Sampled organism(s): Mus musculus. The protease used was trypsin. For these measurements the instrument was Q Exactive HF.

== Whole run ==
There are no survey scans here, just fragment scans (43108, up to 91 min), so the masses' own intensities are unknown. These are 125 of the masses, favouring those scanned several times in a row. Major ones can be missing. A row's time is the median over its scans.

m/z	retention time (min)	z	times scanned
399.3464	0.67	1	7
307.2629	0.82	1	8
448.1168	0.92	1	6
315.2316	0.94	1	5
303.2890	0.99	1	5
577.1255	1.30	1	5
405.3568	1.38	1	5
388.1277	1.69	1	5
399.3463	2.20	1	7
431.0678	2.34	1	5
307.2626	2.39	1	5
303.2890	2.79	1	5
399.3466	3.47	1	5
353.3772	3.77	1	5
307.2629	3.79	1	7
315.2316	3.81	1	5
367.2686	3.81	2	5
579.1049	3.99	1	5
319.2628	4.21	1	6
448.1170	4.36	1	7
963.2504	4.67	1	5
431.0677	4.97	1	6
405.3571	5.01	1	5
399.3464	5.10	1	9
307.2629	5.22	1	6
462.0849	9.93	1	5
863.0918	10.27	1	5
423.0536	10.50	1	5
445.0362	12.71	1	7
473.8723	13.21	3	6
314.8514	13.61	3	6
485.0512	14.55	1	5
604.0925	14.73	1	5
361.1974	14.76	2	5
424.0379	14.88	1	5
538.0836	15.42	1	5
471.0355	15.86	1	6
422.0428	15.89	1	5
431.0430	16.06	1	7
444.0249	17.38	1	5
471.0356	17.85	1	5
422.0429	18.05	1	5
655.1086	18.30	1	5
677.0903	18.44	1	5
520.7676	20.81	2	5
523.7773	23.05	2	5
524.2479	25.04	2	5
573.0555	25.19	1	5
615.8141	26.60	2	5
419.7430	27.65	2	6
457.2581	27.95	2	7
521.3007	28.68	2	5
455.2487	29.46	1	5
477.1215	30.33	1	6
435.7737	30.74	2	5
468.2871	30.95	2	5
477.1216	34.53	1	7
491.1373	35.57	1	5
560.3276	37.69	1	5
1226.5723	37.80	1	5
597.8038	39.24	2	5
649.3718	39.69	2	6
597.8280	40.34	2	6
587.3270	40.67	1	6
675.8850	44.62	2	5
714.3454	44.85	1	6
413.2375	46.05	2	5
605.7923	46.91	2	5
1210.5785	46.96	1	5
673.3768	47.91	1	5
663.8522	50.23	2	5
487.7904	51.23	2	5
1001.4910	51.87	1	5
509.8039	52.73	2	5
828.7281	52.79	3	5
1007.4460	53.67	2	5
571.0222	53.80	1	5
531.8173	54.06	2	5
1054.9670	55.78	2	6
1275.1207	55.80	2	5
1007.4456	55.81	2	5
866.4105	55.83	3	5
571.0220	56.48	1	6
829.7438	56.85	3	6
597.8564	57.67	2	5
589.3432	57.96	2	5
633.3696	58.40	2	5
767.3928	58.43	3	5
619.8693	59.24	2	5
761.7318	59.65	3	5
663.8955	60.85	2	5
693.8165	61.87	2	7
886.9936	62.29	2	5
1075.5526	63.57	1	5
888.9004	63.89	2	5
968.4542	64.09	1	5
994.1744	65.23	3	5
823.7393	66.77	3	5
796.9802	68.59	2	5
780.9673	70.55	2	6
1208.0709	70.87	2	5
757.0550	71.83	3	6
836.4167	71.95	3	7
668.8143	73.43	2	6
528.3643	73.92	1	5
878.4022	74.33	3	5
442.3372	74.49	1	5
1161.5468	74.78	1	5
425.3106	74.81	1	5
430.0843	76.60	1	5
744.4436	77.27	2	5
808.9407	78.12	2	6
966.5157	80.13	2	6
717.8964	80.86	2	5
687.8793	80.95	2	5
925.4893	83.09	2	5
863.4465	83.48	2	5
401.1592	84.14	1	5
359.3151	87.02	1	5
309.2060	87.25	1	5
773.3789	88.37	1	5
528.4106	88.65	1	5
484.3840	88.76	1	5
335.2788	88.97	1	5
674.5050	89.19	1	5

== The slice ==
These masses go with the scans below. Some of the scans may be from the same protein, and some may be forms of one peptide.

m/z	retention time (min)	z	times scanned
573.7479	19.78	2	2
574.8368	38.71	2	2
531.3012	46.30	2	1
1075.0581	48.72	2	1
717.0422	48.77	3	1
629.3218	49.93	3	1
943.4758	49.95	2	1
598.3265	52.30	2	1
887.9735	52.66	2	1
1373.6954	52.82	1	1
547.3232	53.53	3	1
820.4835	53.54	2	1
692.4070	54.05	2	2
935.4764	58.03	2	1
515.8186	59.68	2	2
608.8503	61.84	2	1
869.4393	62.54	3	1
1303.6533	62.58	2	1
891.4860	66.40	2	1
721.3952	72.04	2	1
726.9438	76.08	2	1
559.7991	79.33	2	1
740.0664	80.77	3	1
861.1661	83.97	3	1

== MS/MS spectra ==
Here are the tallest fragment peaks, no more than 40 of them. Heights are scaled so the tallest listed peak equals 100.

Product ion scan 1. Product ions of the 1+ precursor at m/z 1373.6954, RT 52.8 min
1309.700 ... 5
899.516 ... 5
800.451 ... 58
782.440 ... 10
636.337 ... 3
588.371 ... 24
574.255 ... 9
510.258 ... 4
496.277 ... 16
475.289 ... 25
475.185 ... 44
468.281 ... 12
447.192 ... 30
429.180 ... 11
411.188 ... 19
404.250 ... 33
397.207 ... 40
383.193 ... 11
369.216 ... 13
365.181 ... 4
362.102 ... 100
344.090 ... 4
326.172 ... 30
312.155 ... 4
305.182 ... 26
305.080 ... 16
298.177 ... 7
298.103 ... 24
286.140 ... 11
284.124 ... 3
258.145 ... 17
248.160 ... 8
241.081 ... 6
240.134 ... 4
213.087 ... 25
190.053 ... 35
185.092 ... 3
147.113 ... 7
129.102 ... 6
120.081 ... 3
Shortlist:
- [+42.0106]-M[+15.9949]DGIVPDIAVGTK - very strong, 99%
Fragment assignments: y1 147.11; y2 248.16; y3 305.18; y4 404.25; y5 475.29; y6 588.37; y8 800.45; y9 899.52; b1 190.05; b2 305.08; b3 362.10; b4 475.19; b5 574.26; y1-18 129.10; y8-18 782.44; b2-64 241.08; b3-64 298.10; b4-64 411.19; b5-64 510.26; a4 447.19; precursor-64 1309.70; int. PD-28 185.09; int. PD 213.09; int. VGT-18 240.13; int. VGT 258.15; int. DGI 286.14; int. VPD 312.16; int. PDI 326.17; int. PDIA 397.21; int. PDIAV 496.28

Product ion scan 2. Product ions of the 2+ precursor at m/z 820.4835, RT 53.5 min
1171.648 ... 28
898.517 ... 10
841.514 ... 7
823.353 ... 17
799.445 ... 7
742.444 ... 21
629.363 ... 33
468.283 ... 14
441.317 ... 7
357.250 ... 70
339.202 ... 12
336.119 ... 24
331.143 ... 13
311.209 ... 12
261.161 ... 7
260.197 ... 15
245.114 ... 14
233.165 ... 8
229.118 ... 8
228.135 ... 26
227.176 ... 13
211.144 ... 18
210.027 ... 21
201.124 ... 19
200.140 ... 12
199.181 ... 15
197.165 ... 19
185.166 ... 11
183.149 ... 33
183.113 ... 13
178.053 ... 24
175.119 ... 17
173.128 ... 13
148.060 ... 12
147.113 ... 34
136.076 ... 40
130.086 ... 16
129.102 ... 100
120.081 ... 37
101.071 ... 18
Shortlist:
- KINLGC[+57.0215]LVIGSQPLK - very strong, 99%
Fragment assignments: y1 147.11; y2 260.20; y3 357.25; y6 629.36; y7 742.44; y8 841.51; y11 1171.65; b7 799.45; b8 898.52; y1-18 129.10; y1-17 130.09; y4-17 468.28; b3-17 339.20; int. LGC[+57.0215] 331.14; imm. Q 101.07

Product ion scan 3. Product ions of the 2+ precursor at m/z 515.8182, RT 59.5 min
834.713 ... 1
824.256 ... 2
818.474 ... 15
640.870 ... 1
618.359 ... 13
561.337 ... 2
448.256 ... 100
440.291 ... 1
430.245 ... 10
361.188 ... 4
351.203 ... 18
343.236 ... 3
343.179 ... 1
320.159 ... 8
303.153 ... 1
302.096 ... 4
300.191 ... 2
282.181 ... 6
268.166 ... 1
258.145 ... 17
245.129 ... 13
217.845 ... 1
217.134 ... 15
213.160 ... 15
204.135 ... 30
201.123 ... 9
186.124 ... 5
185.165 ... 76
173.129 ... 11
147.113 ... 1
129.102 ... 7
Shortlist:
- VISLGLPFGK - very strong, 99%
Fragment assignments: y1 147.11; y2 204.14; y3 351.20; y4 448.26; y5 561.34; y6 618.36; y8 818.47; b2 213.16; b3 300.19; y1-18 129.10; y2-18 186.12; y4-18 430.25; b3-18 282.18; a2 185.17; int. IS-28 173.13; int. IS 201.12; int. PF-28 217.13; int. PF 245.13; int. SLG 258.15; int. GLP 268.17

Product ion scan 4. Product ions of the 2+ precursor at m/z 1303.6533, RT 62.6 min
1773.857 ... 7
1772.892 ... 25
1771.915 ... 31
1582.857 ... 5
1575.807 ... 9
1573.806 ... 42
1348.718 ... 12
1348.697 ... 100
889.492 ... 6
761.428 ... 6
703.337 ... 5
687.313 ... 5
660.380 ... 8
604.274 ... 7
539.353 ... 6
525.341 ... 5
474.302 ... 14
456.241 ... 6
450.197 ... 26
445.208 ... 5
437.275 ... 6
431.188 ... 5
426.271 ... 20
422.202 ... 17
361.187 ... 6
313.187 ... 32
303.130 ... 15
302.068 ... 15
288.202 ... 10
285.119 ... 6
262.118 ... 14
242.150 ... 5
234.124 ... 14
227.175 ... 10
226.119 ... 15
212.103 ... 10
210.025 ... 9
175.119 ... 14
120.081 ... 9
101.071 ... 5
Shortlist:
- STNFVTANPTPQPGGTFQTWSVLR - strong, 90%
Fragment assignments: y1 175.12; y2 288.20; y4 474.30; y5 660.38; y6 761.43; y7 889.49; y12 1348.70; y14 1573.81; y16 1771.92; b3 303.13; b4 450.20; b3-18 285.12; b7-18 703.34; a4 422.20; int. NP 212.10; int. PQ 226.12; int. NF-28 234.12; int. NF 262.12; int. NFV 361.19; imm. Q 101.07; imm. F 120.08

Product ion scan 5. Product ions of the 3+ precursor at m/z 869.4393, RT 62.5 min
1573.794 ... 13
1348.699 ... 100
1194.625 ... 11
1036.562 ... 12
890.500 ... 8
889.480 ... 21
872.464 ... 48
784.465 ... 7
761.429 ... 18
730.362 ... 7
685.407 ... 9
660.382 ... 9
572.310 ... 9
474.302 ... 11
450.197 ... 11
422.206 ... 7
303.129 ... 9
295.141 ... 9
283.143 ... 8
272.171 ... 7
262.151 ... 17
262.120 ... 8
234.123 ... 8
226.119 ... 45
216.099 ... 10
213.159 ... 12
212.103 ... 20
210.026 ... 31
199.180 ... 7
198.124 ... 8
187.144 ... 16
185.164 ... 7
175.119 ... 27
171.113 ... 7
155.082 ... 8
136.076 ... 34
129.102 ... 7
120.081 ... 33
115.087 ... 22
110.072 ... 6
The same neutral mass as scan 4, at another charge and at about the same time. Shared peaks include that scan's b3, b4, y1, y4, y5, y6, y7 and y12.
Shortlist:
- STNFVTANPTPQPGGTFQTWSVLR - strong, 90%
Fragment assignments: y1 175.12; y4 474.30; y5 660.38; y6 761.43; y7 889.48; y8 1036.56; y10 1194.63; y12 1348.70; b3 303.13; b4 450.20; y7-17 872.46; y13-17(2+) 730.36; int. PG 155.08; int. VL-28 185.16; int. PQ-28 198.12; int. NP 212.10; int. VL 213.16; int. TN 216.10; int. PQ 226.12; int. NF-28 234.12; int. NF 262.12; imm. F 120.08

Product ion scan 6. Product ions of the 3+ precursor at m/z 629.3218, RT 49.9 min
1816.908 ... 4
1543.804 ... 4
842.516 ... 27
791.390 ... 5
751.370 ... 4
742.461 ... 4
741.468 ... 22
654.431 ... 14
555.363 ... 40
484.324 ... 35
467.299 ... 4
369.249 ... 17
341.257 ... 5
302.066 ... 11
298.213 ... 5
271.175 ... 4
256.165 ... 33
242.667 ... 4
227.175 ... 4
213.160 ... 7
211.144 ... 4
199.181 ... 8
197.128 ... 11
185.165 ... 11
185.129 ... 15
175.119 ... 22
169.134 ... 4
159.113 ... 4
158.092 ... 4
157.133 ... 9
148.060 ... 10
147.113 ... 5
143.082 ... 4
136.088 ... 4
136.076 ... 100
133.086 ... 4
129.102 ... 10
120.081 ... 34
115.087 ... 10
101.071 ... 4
Shortlist:
- AANTM[+15.9949]VNYYTSVAPVLR - strong, 90%
Fragment assignments: y1 175.12; y4 484.32; y4(2+) 242.67; y5 555.36; y6 654.43; y7 741.47; y8 842.52; b2 143.08; y1-17 158.09; y2-17 271.18; y4-17 467.30; a2 115.09; int. PV-28 169.13; int. VL-28 185.17; int. PV 197.13; int. VL 213.16; imm. Y 136.08

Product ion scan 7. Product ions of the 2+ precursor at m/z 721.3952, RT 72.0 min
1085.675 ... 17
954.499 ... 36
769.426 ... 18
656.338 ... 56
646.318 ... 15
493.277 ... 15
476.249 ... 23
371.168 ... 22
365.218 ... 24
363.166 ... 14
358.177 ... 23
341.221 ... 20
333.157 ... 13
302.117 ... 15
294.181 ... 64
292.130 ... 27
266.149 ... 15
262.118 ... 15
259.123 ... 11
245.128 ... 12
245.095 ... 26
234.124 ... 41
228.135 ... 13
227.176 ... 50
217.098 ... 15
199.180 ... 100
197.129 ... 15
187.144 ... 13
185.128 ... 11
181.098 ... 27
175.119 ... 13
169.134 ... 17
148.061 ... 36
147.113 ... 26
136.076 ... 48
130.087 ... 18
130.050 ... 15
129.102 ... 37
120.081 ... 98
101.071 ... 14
Shortlist:
- LLNFGQIYQAFK - very strong, 99%
Fragment assignments: y1 147.11; y2 294.18; y3 365.22; y4 493.28; y5 656.34; y6 769.43; y8 954.50; b2 227.18; b3 341.22; y1-18 129.10; y1-17 130.09; y4-17 476.25; a2 199.18; int. LN 228.14; int. NF-28 234.12; int. NF 262.12; int. YQ 292.13; int. FGQ 333.16; int. YQA 363.17; imm. Q 101.07; imm. F 120.08; imm. Y 136.08

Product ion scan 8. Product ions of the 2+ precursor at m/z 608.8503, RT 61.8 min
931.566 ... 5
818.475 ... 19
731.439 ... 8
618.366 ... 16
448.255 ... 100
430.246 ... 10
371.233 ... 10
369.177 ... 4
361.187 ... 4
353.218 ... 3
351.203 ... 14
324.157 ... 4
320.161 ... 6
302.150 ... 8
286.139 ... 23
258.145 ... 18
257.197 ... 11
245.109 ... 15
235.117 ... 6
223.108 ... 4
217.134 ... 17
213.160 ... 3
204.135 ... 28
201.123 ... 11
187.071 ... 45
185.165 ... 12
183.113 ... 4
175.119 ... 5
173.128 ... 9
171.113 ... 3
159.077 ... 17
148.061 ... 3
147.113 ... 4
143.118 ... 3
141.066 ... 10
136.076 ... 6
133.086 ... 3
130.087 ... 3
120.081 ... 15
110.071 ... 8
Compared with scan 3, this peptide measures about 186.06 Da heavier. Shared peaks include that scan's y1, y2, y3, y4, y6 and y8.
Shortlist:
- GEVISLGLPFGK - very strong, 99%
Fragment assignments: y1 147.11; y2 204.14; y3 351.20; y4 448.26; y6 618.37; y7 731.44; y8 818.48; y9 931.57; b2 187.07; b3 286.14; y1-17 130.09; y4-18 430.25; a2 159.08; a3 258.15; int. LG-28 143.12; int. LG 171.11; int. IS-28 173.13; int. IS-18 183.11; int. VI-28 185.17; int. IS 201.12; int. VI 213.16; int. PFG 302.15; imm. F 120.08

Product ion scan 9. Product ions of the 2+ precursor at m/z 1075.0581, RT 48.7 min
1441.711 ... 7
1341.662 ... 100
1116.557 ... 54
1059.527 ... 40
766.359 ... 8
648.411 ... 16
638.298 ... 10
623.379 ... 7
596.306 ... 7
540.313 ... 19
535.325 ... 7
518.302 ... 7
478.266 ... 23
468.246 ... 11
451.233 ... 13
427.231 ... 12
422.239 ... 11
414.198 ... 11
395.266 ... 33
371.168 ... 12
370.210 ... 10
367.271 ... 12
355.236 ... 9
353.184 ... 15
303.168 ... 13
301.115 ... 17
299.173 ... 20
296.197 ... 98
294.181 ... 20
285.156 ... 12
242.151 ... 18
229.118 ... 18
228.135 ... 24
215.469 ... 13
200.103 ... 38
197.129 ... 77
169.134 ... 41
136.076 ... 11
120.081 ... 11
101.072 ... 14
Shortlist:
- LDGQPVVVPQGPPVQC[+57.0215]PSFK - strong, 90%
Fragment assignments: y2 294.18; y4 478.27; y5 638.30; y6 766.36; y9 1059.53; y10 1116.56; y12 1341.66; b2 229.12; b4 414.20; int. PVV 296.20; int. DGQ 301.12; int. PVVV 395.27; int. PPVQ 422.24; imm. Q 101.07; imm. F 120.08

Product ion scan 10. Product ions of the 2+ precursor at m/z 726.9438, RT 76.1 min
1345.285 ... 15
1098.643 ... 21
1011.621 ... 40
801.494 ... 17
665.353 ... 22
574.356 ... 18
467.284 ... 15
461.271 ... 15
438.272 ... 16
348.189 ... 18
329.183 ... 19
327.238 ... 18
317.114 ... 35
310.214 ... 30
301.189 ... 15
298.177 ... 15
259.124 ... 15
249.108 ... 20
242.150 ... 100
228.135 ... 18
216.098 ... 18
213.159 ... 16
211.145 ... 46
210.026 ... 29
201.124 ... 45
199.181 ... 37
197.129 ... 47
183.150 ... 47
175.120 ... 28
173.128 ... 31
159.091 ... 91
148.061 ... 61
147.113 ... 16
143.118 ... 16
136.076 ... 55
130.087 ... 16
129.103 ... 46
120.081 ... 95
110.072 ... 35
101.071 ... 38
Shortlist:
- AGLISPLVQLLNSK - very strong, 99%
Fragment assignments: y1 147.11; y3 348.19; y4 461.27; y5 574.36; y9 1011.62; y10 1098.64; b3 242.15; y1-18 129.10; y1-17 130.09; a2 101.07; int. ISP 298.18; int. PLV 310.21; int. PLVQ 438.27

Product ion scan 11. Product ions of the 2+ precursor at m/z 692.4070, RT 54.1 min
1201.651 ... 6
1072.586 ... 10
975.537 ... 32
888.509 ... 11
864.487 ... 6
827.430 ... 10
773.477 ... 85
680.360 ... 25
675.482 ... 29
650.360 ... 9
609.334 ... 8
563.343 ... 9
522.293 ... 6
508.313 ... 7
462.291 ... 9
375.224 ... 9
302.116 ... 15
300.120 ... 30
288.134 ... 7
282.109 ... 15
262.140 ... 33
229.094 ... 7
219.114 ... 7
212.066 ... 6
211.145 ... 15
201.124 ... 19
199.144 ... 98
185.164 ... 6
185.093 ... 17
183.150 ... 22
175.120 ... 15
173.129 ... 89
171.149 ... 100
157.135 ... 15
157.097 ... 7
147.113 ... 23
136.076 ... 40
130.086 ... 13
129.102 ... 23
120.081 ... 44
Shortlist:
- VVLPSDPITTLTK - very strong, 99%
Fragment assignments: y1 147.11; y4 462.29; y5 563.34; y7 773.48; y8 888.51; y9 975.54; y10 1072.59; b2 199.14; y1-18 129.10; y1-17 130.09; a2 171.15; int. PS-28 157.10; int. LP-28 183.15; int. PS 185.09; int. LP 211.15; int. PSD-18 282.11; int. PSD 300.12

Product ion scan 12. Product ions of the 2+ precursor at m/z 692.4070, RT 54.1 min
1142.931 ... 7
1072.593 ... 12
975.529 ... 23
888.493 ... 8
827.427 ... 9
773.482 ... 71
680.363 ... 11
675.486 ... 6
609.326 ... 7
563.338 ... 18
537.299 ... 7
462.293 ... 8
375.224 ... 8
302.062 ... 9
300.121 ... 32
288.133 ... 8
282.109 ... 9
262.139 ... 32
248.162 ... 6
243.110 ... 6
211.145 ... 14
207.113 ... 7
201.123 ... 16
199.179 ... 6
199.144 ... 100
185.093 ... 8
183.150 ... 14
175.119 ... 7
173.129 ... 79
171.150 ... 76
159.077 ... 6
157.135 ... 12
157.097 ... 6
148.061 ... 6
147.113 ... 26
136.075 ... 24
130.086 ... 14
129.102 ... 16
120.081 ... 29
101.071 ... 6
Same precursor as scan 11 and at about the same time. Shared peaks include that scan's b2, y1, y4, y5, y7, y8, y9 and y10.
Shortlist:
- VVLPSDPITTLTK - very strong, 99%
Fragment assignments: y1 147.11; y2 248.16; y4 462.29; y5 563.34; y7 773.48; y8 888.49; y9 975.53; y10 1072.59; b2 199.14; y1-18 129.10; y1-17 130.09; a2 171.15; int. PS-28 157.10; int. LP-28 183.15; int. PS 185.09; int. LP 211.15; int. PSD-18 282.11; int. PSD 300.12

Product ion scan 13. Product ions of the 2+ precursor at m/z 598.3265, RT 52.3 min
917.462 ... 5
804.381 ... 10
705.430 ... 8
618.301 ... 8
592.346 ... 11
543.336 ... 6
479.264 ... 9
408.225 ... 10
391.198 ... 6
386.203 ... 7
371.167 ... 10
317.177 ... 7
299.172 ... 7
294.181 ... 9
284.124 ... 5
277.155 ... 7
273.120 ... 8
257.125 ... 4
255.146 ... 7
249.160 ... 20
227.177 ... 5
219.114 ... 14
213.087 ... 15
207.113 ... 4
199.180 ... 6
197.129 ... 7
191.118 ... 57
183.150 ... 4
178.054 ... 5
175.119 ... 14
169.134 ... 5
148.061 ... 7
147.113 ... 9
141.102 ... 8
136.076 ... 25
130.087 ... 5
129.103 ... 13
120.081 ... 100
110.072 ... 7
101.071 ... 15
Shortlist:
- AFSGQILANFK - very strong, 99%
Fragment assignments: y1 147.11; y2 294.18; y3 408.23; y4 479.26; y5 592.35; y6 705.43; b2 219.11; y1-18 129.10; y1-17 130.09; y2-17 277.16; y3-17 391.20; a2 191.12; int. IL-28 199.18; int. IL 227.18; int. SGQ 273.12; int. GQI 299.17; int. SGQI 386.20; imm. Q 101.07; imm. F 120.08

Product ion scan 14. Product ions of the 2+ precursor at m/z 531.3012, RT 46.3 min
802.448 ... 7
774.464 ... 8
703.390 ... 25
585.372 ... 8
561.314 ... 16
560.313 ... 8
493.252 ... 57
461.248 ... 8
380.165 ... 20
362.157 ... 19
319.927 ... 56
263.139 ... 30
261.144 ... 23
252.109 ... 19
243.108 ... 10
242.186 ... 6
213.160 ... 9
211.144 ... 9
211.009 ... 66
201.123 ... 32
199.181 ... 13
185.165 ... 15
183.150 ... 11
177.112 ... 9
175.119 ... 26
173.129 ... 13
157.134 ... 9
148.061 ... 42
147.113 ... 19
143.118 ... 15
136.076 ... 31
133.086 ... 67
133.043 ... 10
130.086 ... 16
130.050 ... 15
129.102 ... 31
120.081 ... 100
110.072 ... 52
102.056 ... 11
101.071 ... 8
Shortlist: not identified

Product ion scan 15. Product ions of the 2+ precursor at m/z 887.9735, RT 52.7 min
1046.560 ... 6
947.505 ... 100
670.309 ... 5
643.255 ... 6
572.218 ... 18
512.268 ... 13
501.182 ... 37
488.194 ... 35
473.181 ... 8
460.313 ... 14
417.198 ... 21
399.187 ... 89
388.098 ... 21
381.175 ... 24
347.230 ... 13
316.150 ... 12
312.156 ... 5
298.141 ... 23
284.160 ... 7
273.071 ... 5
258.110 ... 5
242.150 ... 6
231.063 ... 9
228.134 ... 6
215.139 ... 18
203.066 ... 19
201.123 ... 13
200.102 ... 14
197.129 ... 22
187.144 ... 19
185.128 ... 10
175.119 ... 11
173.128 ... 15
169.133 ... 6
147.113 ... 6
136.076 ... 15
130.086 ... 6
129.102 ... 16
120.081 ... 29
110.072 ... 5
Shortlist:
- DSLTIAQVPSSTDISLK - very strong, 99%
Fragment assignments: y1 147.11; y3 347.23; y4 460.31; y9 947.51; b2 203.07; b3 316.15; b4 417.20; y1-18 129.10; y1-17 130.09; b3-18 298.14; b4-18 399.19; b5-18 512.27; int. VP-28 169.13; int. SL-28 173.13; int. IA 185.13; int. LT-28 187.14; int. VP 197.13; int. AQ 200.10; int. SL 201.12; int. LT 215.14; int. QV 228.13; int. VPS 284.16

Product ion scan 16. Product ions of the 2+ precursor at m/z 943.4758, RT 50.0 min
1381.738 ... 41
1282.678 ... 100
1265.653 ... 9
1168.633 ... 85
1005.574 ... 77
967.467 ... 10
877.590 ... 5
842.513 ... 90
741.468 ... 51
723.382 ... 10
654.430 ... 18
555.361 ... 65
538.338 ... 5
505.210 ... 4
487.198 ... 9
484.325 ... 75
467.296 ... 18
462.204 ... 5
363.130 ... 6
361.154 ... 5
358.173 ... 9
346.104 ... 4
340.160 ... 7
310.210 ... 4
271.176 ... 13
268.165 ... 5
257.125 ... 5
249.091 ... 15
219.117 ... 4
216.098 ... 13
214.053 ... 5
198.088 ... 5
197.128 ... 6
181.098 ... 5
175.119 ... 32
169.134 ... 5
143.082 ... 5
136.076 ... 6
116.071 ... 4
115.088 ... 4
The same neutral mass as scan 6, in a different charge state and at about the same time. The peaks in common include that scan's b2, y1, y4, y5, y6, y7 and y8.
Shortlist:
- AANTM[+15.9949]VNYYTSVAPVLR - very strong, 99%
Fragment assignments: y1 175.12; y4 484.33; y5 555.36; y6 654.43; y7 741.47; y8 842.51; y9 1005.57; y10 1168.63; y11 1282.68; y12 1381.74; b2 143.08; b3 257.13; b4 358.17; b5 505.21; y2-17 271.18; y4-17 467.30; y5-17 538.34; y11-17 1265.65; b4-18 340.16; b5-18 487.20; a2 115.09; int. PV-28 169.13; int. PV 197.13; int. NT-18 198.09; int. NT 216.10; int. TM[+15.9949] 249.09; int. VAP 268.17; int. M[+15.9949]VN 361.15; int. NTM[+15.9949]V 462.20; imm. Y 136.08

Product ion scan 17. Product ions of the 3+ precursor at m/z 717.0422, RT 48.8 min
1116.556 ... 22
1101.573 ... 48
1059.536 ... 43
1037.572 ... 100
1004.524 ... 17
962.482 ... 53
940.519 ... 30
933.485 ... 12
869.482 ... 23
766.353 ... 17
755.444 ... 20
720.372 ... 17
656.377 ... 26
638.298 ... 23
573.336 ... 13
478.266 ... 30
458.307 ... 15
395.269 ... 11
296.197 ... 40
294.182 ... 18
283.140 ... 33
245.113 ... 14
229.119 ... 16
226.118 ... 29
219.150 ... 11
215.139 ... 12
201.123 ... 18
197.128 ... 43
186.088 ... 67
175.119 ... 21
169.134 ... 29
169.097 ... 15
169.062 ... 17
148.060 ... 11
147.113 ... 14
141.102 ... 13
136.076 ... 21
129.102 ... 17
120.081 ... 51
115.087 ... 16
Same neutral mass as scan 9, at another charge and at about the same time. The peaks in common include that scan's b2, y2, y4, y5, y6, y9 and y10.
Shortlist:
- LDGQPVVVPQGPPVQC[+57.0215]PSFK - strong, 90%
Fragment assignments: y1 147.11; y2 294.18; y4 478.27; y5 638.30; y6 766.35; y8 962.48; y9 1059.54; y10 1116.56; b2 229.12; y1-18 129.10; a2 201.12; int. GQP 283.14; int. PVV 296.20; int. PVVV 395.27; imm. F 120.08

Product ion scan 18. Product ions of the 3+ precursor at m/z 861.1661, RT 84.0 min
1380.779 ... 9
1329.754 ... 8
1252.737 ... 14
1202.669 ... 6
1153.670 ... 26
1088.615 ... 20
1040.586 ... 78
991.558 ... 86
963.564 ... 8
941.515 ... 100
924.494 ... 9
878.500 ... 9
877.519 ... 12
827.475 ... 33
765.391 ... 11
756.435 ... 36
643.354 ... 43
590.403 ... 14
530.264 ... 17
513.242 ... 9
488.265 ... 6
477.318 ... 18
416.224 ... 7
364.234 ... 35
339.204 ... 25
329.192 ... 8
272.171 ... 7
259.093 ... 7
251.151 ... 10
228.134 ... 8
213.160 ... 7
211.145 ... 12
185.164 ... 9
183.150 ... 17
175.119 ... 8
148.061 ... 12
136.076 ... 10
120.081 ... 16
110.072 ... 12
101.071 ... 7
Shortlist:
- IIHLLTGENPLQVLVNAIINSGPR - very strong, 99%
Fragment assignments: y1 175.12; y2 272.17; y3 329.19; y4 416.22; y5 530.26; y6 643.35; y7 756.44; y8 827.48; y9 941.52; y10 1040.59; y11 1153.67; y12 1252.74; y13 1380.78; b3 364.23; b4 477.32; b5 590.40; b8 877.52; b9 991.56; b10 1088.62; b12 1329.75; y5-17 513.24; y9-17 924.49; a9 963.56; int. PL-28 183.15; int. VL-28 185.16; int. PL 211.15; int. VL 213.16; int. QV 228.13; int. IH 251.15; int. PLQ 339.20; imm. Q 101.07; imm. H 110.07

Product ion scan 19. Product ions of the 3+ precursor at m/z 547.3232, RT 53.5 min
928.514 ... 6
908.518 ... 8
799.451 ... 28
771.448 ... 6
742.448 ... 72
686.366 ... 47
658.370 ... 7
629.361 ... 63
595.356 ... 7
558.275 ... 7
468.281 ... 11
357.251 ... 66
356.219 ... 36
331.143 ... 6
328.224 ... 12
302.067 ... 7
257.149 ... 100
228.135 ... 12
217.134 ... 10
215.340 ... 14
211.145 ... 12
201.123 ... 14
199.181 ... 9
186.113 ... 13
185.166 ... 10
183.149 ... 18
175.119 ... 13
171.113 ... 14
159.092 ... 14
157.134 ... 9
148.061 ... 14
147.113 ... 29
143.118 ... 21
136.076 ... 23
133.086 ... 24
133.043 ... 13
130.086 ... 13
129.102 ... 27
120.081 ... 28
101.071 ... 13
Same neutral mass as scan 2, in a different charge state and at about the same time. Shared peaks include scan 2's b7, y1, y3, y6 and y7.
Shortlist:
- KINLGC[+57.0215]LVIGSQPLK - strong, 90%
Fragment assignments: y1 147.11; y3 357.25; y6 629.36; y7 742.45; b6 686.37; b7 799.45; y1-18 129.10; y1-17 130.09; y4-17 468.28; a6 658.37; int. LGC[+57.0215] 331.14; imm. Q 101.07; imm. C(cam) 133.04

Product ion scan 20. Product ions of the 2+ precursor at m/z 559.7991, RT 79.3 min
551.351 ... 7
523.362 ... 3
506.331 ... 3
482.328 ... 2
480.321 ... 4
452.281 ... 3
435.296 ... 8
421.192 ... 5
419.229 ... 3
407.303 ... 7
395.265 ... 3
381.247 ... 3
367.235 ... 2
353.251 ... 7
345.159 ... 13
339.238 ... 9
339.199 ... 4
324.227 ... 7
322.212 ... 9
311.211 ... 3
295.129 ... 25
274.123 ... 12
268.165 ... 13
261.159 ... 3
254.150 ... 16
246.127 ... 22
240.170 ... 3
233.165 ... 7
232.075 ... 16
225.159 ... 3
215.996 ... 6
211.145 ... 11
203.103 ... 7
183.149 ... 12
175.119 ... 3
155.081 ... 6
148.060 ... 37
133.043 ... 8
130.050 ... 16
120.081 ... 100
Shortlist:
- VGPLLAC[+57.0215]LFE - very strong, 99%
Fragment assignments: y1 148.06; y2 295.13; b3 254.15; b4 367.24; b5 480.32; b6 551.35; y1-18 130.05; a4 339.24; a6 523.36; int. GP 155.08; int. PL-28 183.15; int. PL 211.15; int. AC[+57.0215] 232.08; int. LF-28 233.17; int. C[+57.0215]L-28 246.13; int. LF 261.16; int. GPL 268.17; int. C[+57.0215]L 274.12; int. PLL 324.23; int. LAC[+57.0215] 345.16; int. GPLL 381.25; int. PLLA 395.27; int. C[+57.0215]LF 421.19; imm. F 120.08; imm. C(cam) 133.04

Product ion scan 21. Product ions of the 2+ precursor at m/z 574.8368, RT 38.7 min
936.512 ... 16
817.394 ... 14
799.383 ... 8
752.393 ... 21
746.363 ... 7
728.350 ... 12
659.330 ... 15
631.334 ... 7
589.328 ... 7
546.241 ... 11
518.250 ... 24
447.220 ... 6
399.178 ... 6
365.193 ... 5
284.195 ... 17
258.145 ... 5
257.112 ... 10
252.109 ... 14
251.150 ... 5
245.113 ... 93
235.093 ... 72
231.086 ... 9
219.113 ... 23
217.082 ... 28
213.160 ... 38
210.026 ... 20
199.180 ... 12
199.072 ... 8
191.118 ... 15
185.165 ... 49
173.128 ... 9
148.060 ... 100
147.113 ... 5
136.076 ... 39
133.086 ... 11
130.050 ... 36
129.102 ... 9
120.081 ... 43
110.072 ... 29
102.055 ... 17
Shortlist:
- LVALYGGSLQK - very strong, 99%
Fragment assignments: y1 147.11; y6 589.33; y7 752.39; y9 936.51; b2 213.16; b3 284.20; y1-18 129.10; y2-17 258.15; a2 185.17; imm. Y 136.08

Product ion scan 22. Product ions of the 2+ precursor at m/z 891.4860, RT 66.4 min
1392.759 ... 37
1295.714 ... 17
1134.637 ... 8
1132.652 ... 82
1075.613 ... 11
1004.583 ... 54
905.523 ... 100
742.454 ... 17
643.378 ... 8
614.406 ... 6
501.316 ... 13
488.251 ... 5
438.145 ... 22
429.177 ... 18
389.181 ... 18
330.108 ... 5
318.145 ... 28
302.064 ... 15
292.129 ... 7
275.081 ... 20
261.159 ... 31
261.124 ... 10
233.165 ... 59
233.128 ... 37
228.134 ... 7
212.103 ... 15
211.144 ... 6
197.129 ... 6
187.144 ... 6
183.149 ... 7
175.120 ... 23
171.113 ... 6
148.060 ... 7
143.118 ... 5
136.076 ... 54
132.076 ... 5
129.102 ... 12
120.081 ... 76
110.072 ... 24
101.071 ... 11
Shortlist:
- LFEPYGAVYQINVLR - very strong, 99%
Fragment assignments: y1 175.12; y4 501.32; y5 614.41; y6 742.45; y7 905.52; y8 1004.58; y9 1075.61; y10 1132.65; y11 1295.71; y12 1392.76; b2 261.16; a2 233.17; int. AV-28 143.12; int. AV 171.11; int. IN 228.13; int. PY-28 233.13; int. PY 261.12; int. YQ 292.13; int. PYG 318.15; int. PYGA 389.18; int. PYGAV 488.25; imm. Q 101.07; imm. F 120.08; imm. Y 136.08

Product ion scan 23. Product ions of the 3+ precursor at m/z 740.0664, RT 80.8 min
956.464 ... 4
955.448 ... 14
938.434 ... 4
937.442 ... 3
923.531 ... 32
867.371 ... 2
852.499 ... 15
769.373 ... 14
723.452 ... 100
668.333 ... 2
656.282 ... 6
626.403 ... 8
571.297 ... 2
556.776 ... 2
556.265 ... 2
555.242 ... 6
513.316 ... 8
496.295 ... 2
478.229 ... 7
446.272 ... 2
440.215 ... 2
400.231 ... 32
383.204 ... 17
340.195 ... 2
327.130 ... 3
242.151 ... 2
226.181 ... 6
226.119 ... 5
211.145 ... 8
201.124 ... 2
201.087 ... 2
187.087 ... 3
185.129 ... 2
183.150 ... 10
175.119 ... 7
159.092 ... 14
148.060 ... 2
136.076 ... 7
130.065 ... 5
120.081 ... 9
Shortlist:
- TPDNIDIWVGAIAEPLLPGAR - very strong, 99%
Fragment assignments: y1 175.12; y4 400.23; y5 513.32; y6 626.40; y7 723.45; y8 852.50; y9 923.53; b6 656.28; b7 769.37; b8 955.45; y4-17 383.20; y5-17 496.30; b8-18 937.44; b8-17 938.43; int. PL-28 183.15; int. AI 185.13; int. AE 201.09; int. PL 211.15; int. PGA 226.12; int. GAI 242.15; int. PDN 327.13; int. PDNI 440.22; int. PDNID 555.24; imm. W 159.09

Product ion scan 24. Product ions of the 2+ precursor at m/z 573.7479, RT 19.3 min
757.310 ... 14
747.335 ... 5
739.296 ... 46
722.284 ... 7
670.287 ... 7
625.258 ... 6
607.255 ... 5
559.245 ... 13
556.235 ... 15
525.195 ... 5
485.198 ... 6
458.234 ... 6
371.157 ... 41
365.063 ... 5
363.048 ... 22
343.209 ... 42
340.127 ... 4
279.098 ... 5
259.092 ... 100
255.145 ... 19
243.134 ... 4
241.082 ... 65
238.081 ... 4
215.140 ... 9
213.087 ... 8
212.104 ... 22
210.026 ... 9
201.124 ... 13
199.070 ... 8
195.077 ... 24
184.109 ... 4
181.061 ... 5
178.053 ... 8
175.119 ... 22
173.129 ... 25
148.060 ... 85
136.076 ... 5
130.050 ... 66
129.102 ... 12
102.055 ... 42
Shortlist:
- NPTGDGQSLEE - very strong, 99%
Fragment assignments: y1 148.06; b2 212.10; b5 485.20; b7 670.29; b8 757.31; y1-18 130.05; y2-18 259.09; b2-17 195.08; b6-17 525.20; b8-18 739.30; a2 184.11; int. SL-28 173.13; int. SL 201.12; int. LE-28 215.14; int. LE 243.13; int. PTGD 371.16; int. PTGDGQ 556.24; imm. E 102.06

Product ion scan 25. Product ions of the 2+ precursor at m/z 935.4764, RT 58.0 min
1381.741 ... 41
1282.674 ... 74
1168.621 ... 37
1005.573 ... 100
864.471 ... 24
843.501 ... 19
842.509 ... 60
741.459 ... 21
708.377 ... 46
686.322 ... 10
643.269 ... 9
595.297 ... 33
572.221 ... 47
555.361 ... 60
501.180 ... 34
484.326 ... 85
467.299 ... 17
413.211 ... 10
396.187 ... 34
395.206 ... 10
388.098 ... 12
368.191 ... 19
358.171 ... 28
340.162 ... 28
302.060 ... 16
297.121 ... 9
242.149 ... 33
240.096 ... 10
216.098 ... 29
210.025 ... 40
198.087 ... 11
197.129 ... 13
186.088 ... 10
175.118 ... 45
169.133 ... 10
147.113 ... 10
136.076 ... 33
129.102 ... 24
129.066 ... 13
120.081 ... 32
Relative to scan 16, the neutral mass is about 16.00 Da lighter. Shared peaks include scan 16's y4, y5, y7, y8, y9, y10, y11 and y12.
Shortlist:
- AANTMVNYYTSVAPVLR - very strong, 99%
Fragment assignments: y1 175.12; y4 484.33; y5 555.36; y7 741.46; y8 842.51; y9 1005.57; y10 1168.62; y11 1282.67; y12 1381.74; b4 358.17; y4-17 467.30; b3-17 240.10; b4-18 340.16; int. PV-28 169.13; int. AN 186.09; int. PV 197.13; int. NT-18 198.09; int. NT 216.10; imm. Y 136.08

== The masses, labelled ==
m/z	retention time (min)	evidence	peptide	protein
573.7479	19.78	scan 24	NPTGDGQSLEE	Parp3
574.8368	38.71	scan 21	LVALYGGSLQK	Pgap1
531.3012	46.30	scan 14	unassigned	-
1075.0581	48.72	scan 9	LDGQPVVVPQGPPVQC[+57.0215]PSFK	Parp3
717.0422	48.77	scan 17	LDGQPVVVPQGPPVQC[+57.0215]PSFK	Parp3
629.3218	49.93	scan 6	AANTM[+15.9949]VNYYTSVAPVLR	Ptbp1
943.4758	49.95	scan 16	AANTM[+15.9949]VNYYTSVAPVLR	Ptbp1
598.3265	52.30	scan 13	AFSGQILANFK	Hadhb
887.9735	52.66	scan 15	DSLTIAQVPSSTDISLK	Pgap1
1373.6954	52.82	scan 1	[+42.0106]-M[+15.9949]DGIVPDIAVGTK	Ptbp1
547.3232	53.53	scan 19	KINLGC[+57.0215]LVIGSQPLK	Ighd
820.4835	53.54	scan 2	KINLGC[+57.0215]LVIGSQPLK	Ighd
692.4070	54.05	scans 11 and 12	VVLPSDPITTLTK	Map4
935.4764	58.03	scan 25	AANTMVNYYTSVAPVLR	Ptbp1
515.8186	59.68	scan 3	VISLGLPFGK	Ptbp1 (or a close relative)
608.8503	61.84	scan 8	GEVISLGLPFGK	Ptbp1
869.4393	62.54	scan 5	STNFVTANPTPQPGGTFQTWSVLR	Ighd
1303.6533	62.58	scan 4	STNFVTANPTPQPGGTFQTWSVLR	Ighd
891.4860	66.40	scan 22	LFEPYGAVYQINVLR	Celf2
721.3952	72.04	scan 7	LLNFGQIYQAFK	Pgap1
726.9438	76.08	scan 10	AGLISPLVQLLNSK	Rap1gds1
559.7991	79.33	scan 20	VGPLLAC[+57.0215]LFE	Epx
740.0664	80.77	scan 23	TPDNIDIWVGAIAEPLLPGAR	Epx
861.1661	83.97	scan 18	IIHLLTGENPLQVLVNAIINSGPR	Rps5

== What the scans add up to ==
- Scans 1, 3, 6, 8, 16 and 25: 4 peptides of Polypyrimidine tract-binding protein 1 (Ptbp1, P17225). These scans cover residues 1-13, 72-83 and 105-121 of its 555 residues. 1 of the peptides could also come from a close relative.
- Scans 2, 4, 5 and 19: 2 peptides of Immunoglobulin heavy constant delta (Ighd, A0A0A6YW14). These scans cover residues 22-36 and 179-202 of its 291 residues.
- Scans 7, 15 and 21: 3 peptides of GPI inositol-deacylase (Pgap1, Q3UUQ7). These scans cover residues 132-142, 495-506 and 534-550 of its 922 residues.
- Scans 9, 17 and 24: 2 peptides of Protein mono-ADP-ribosyltransferase PARP3 (Parp3, Q3ULW8). These scans cover residues 241-251 and 487-506 of its 533 residues.
- Scans 20 and 23: 2 peptides of Eosinophil peroxidase (Epx, P49290). These scans cover residues 609-639 of its 716 residues.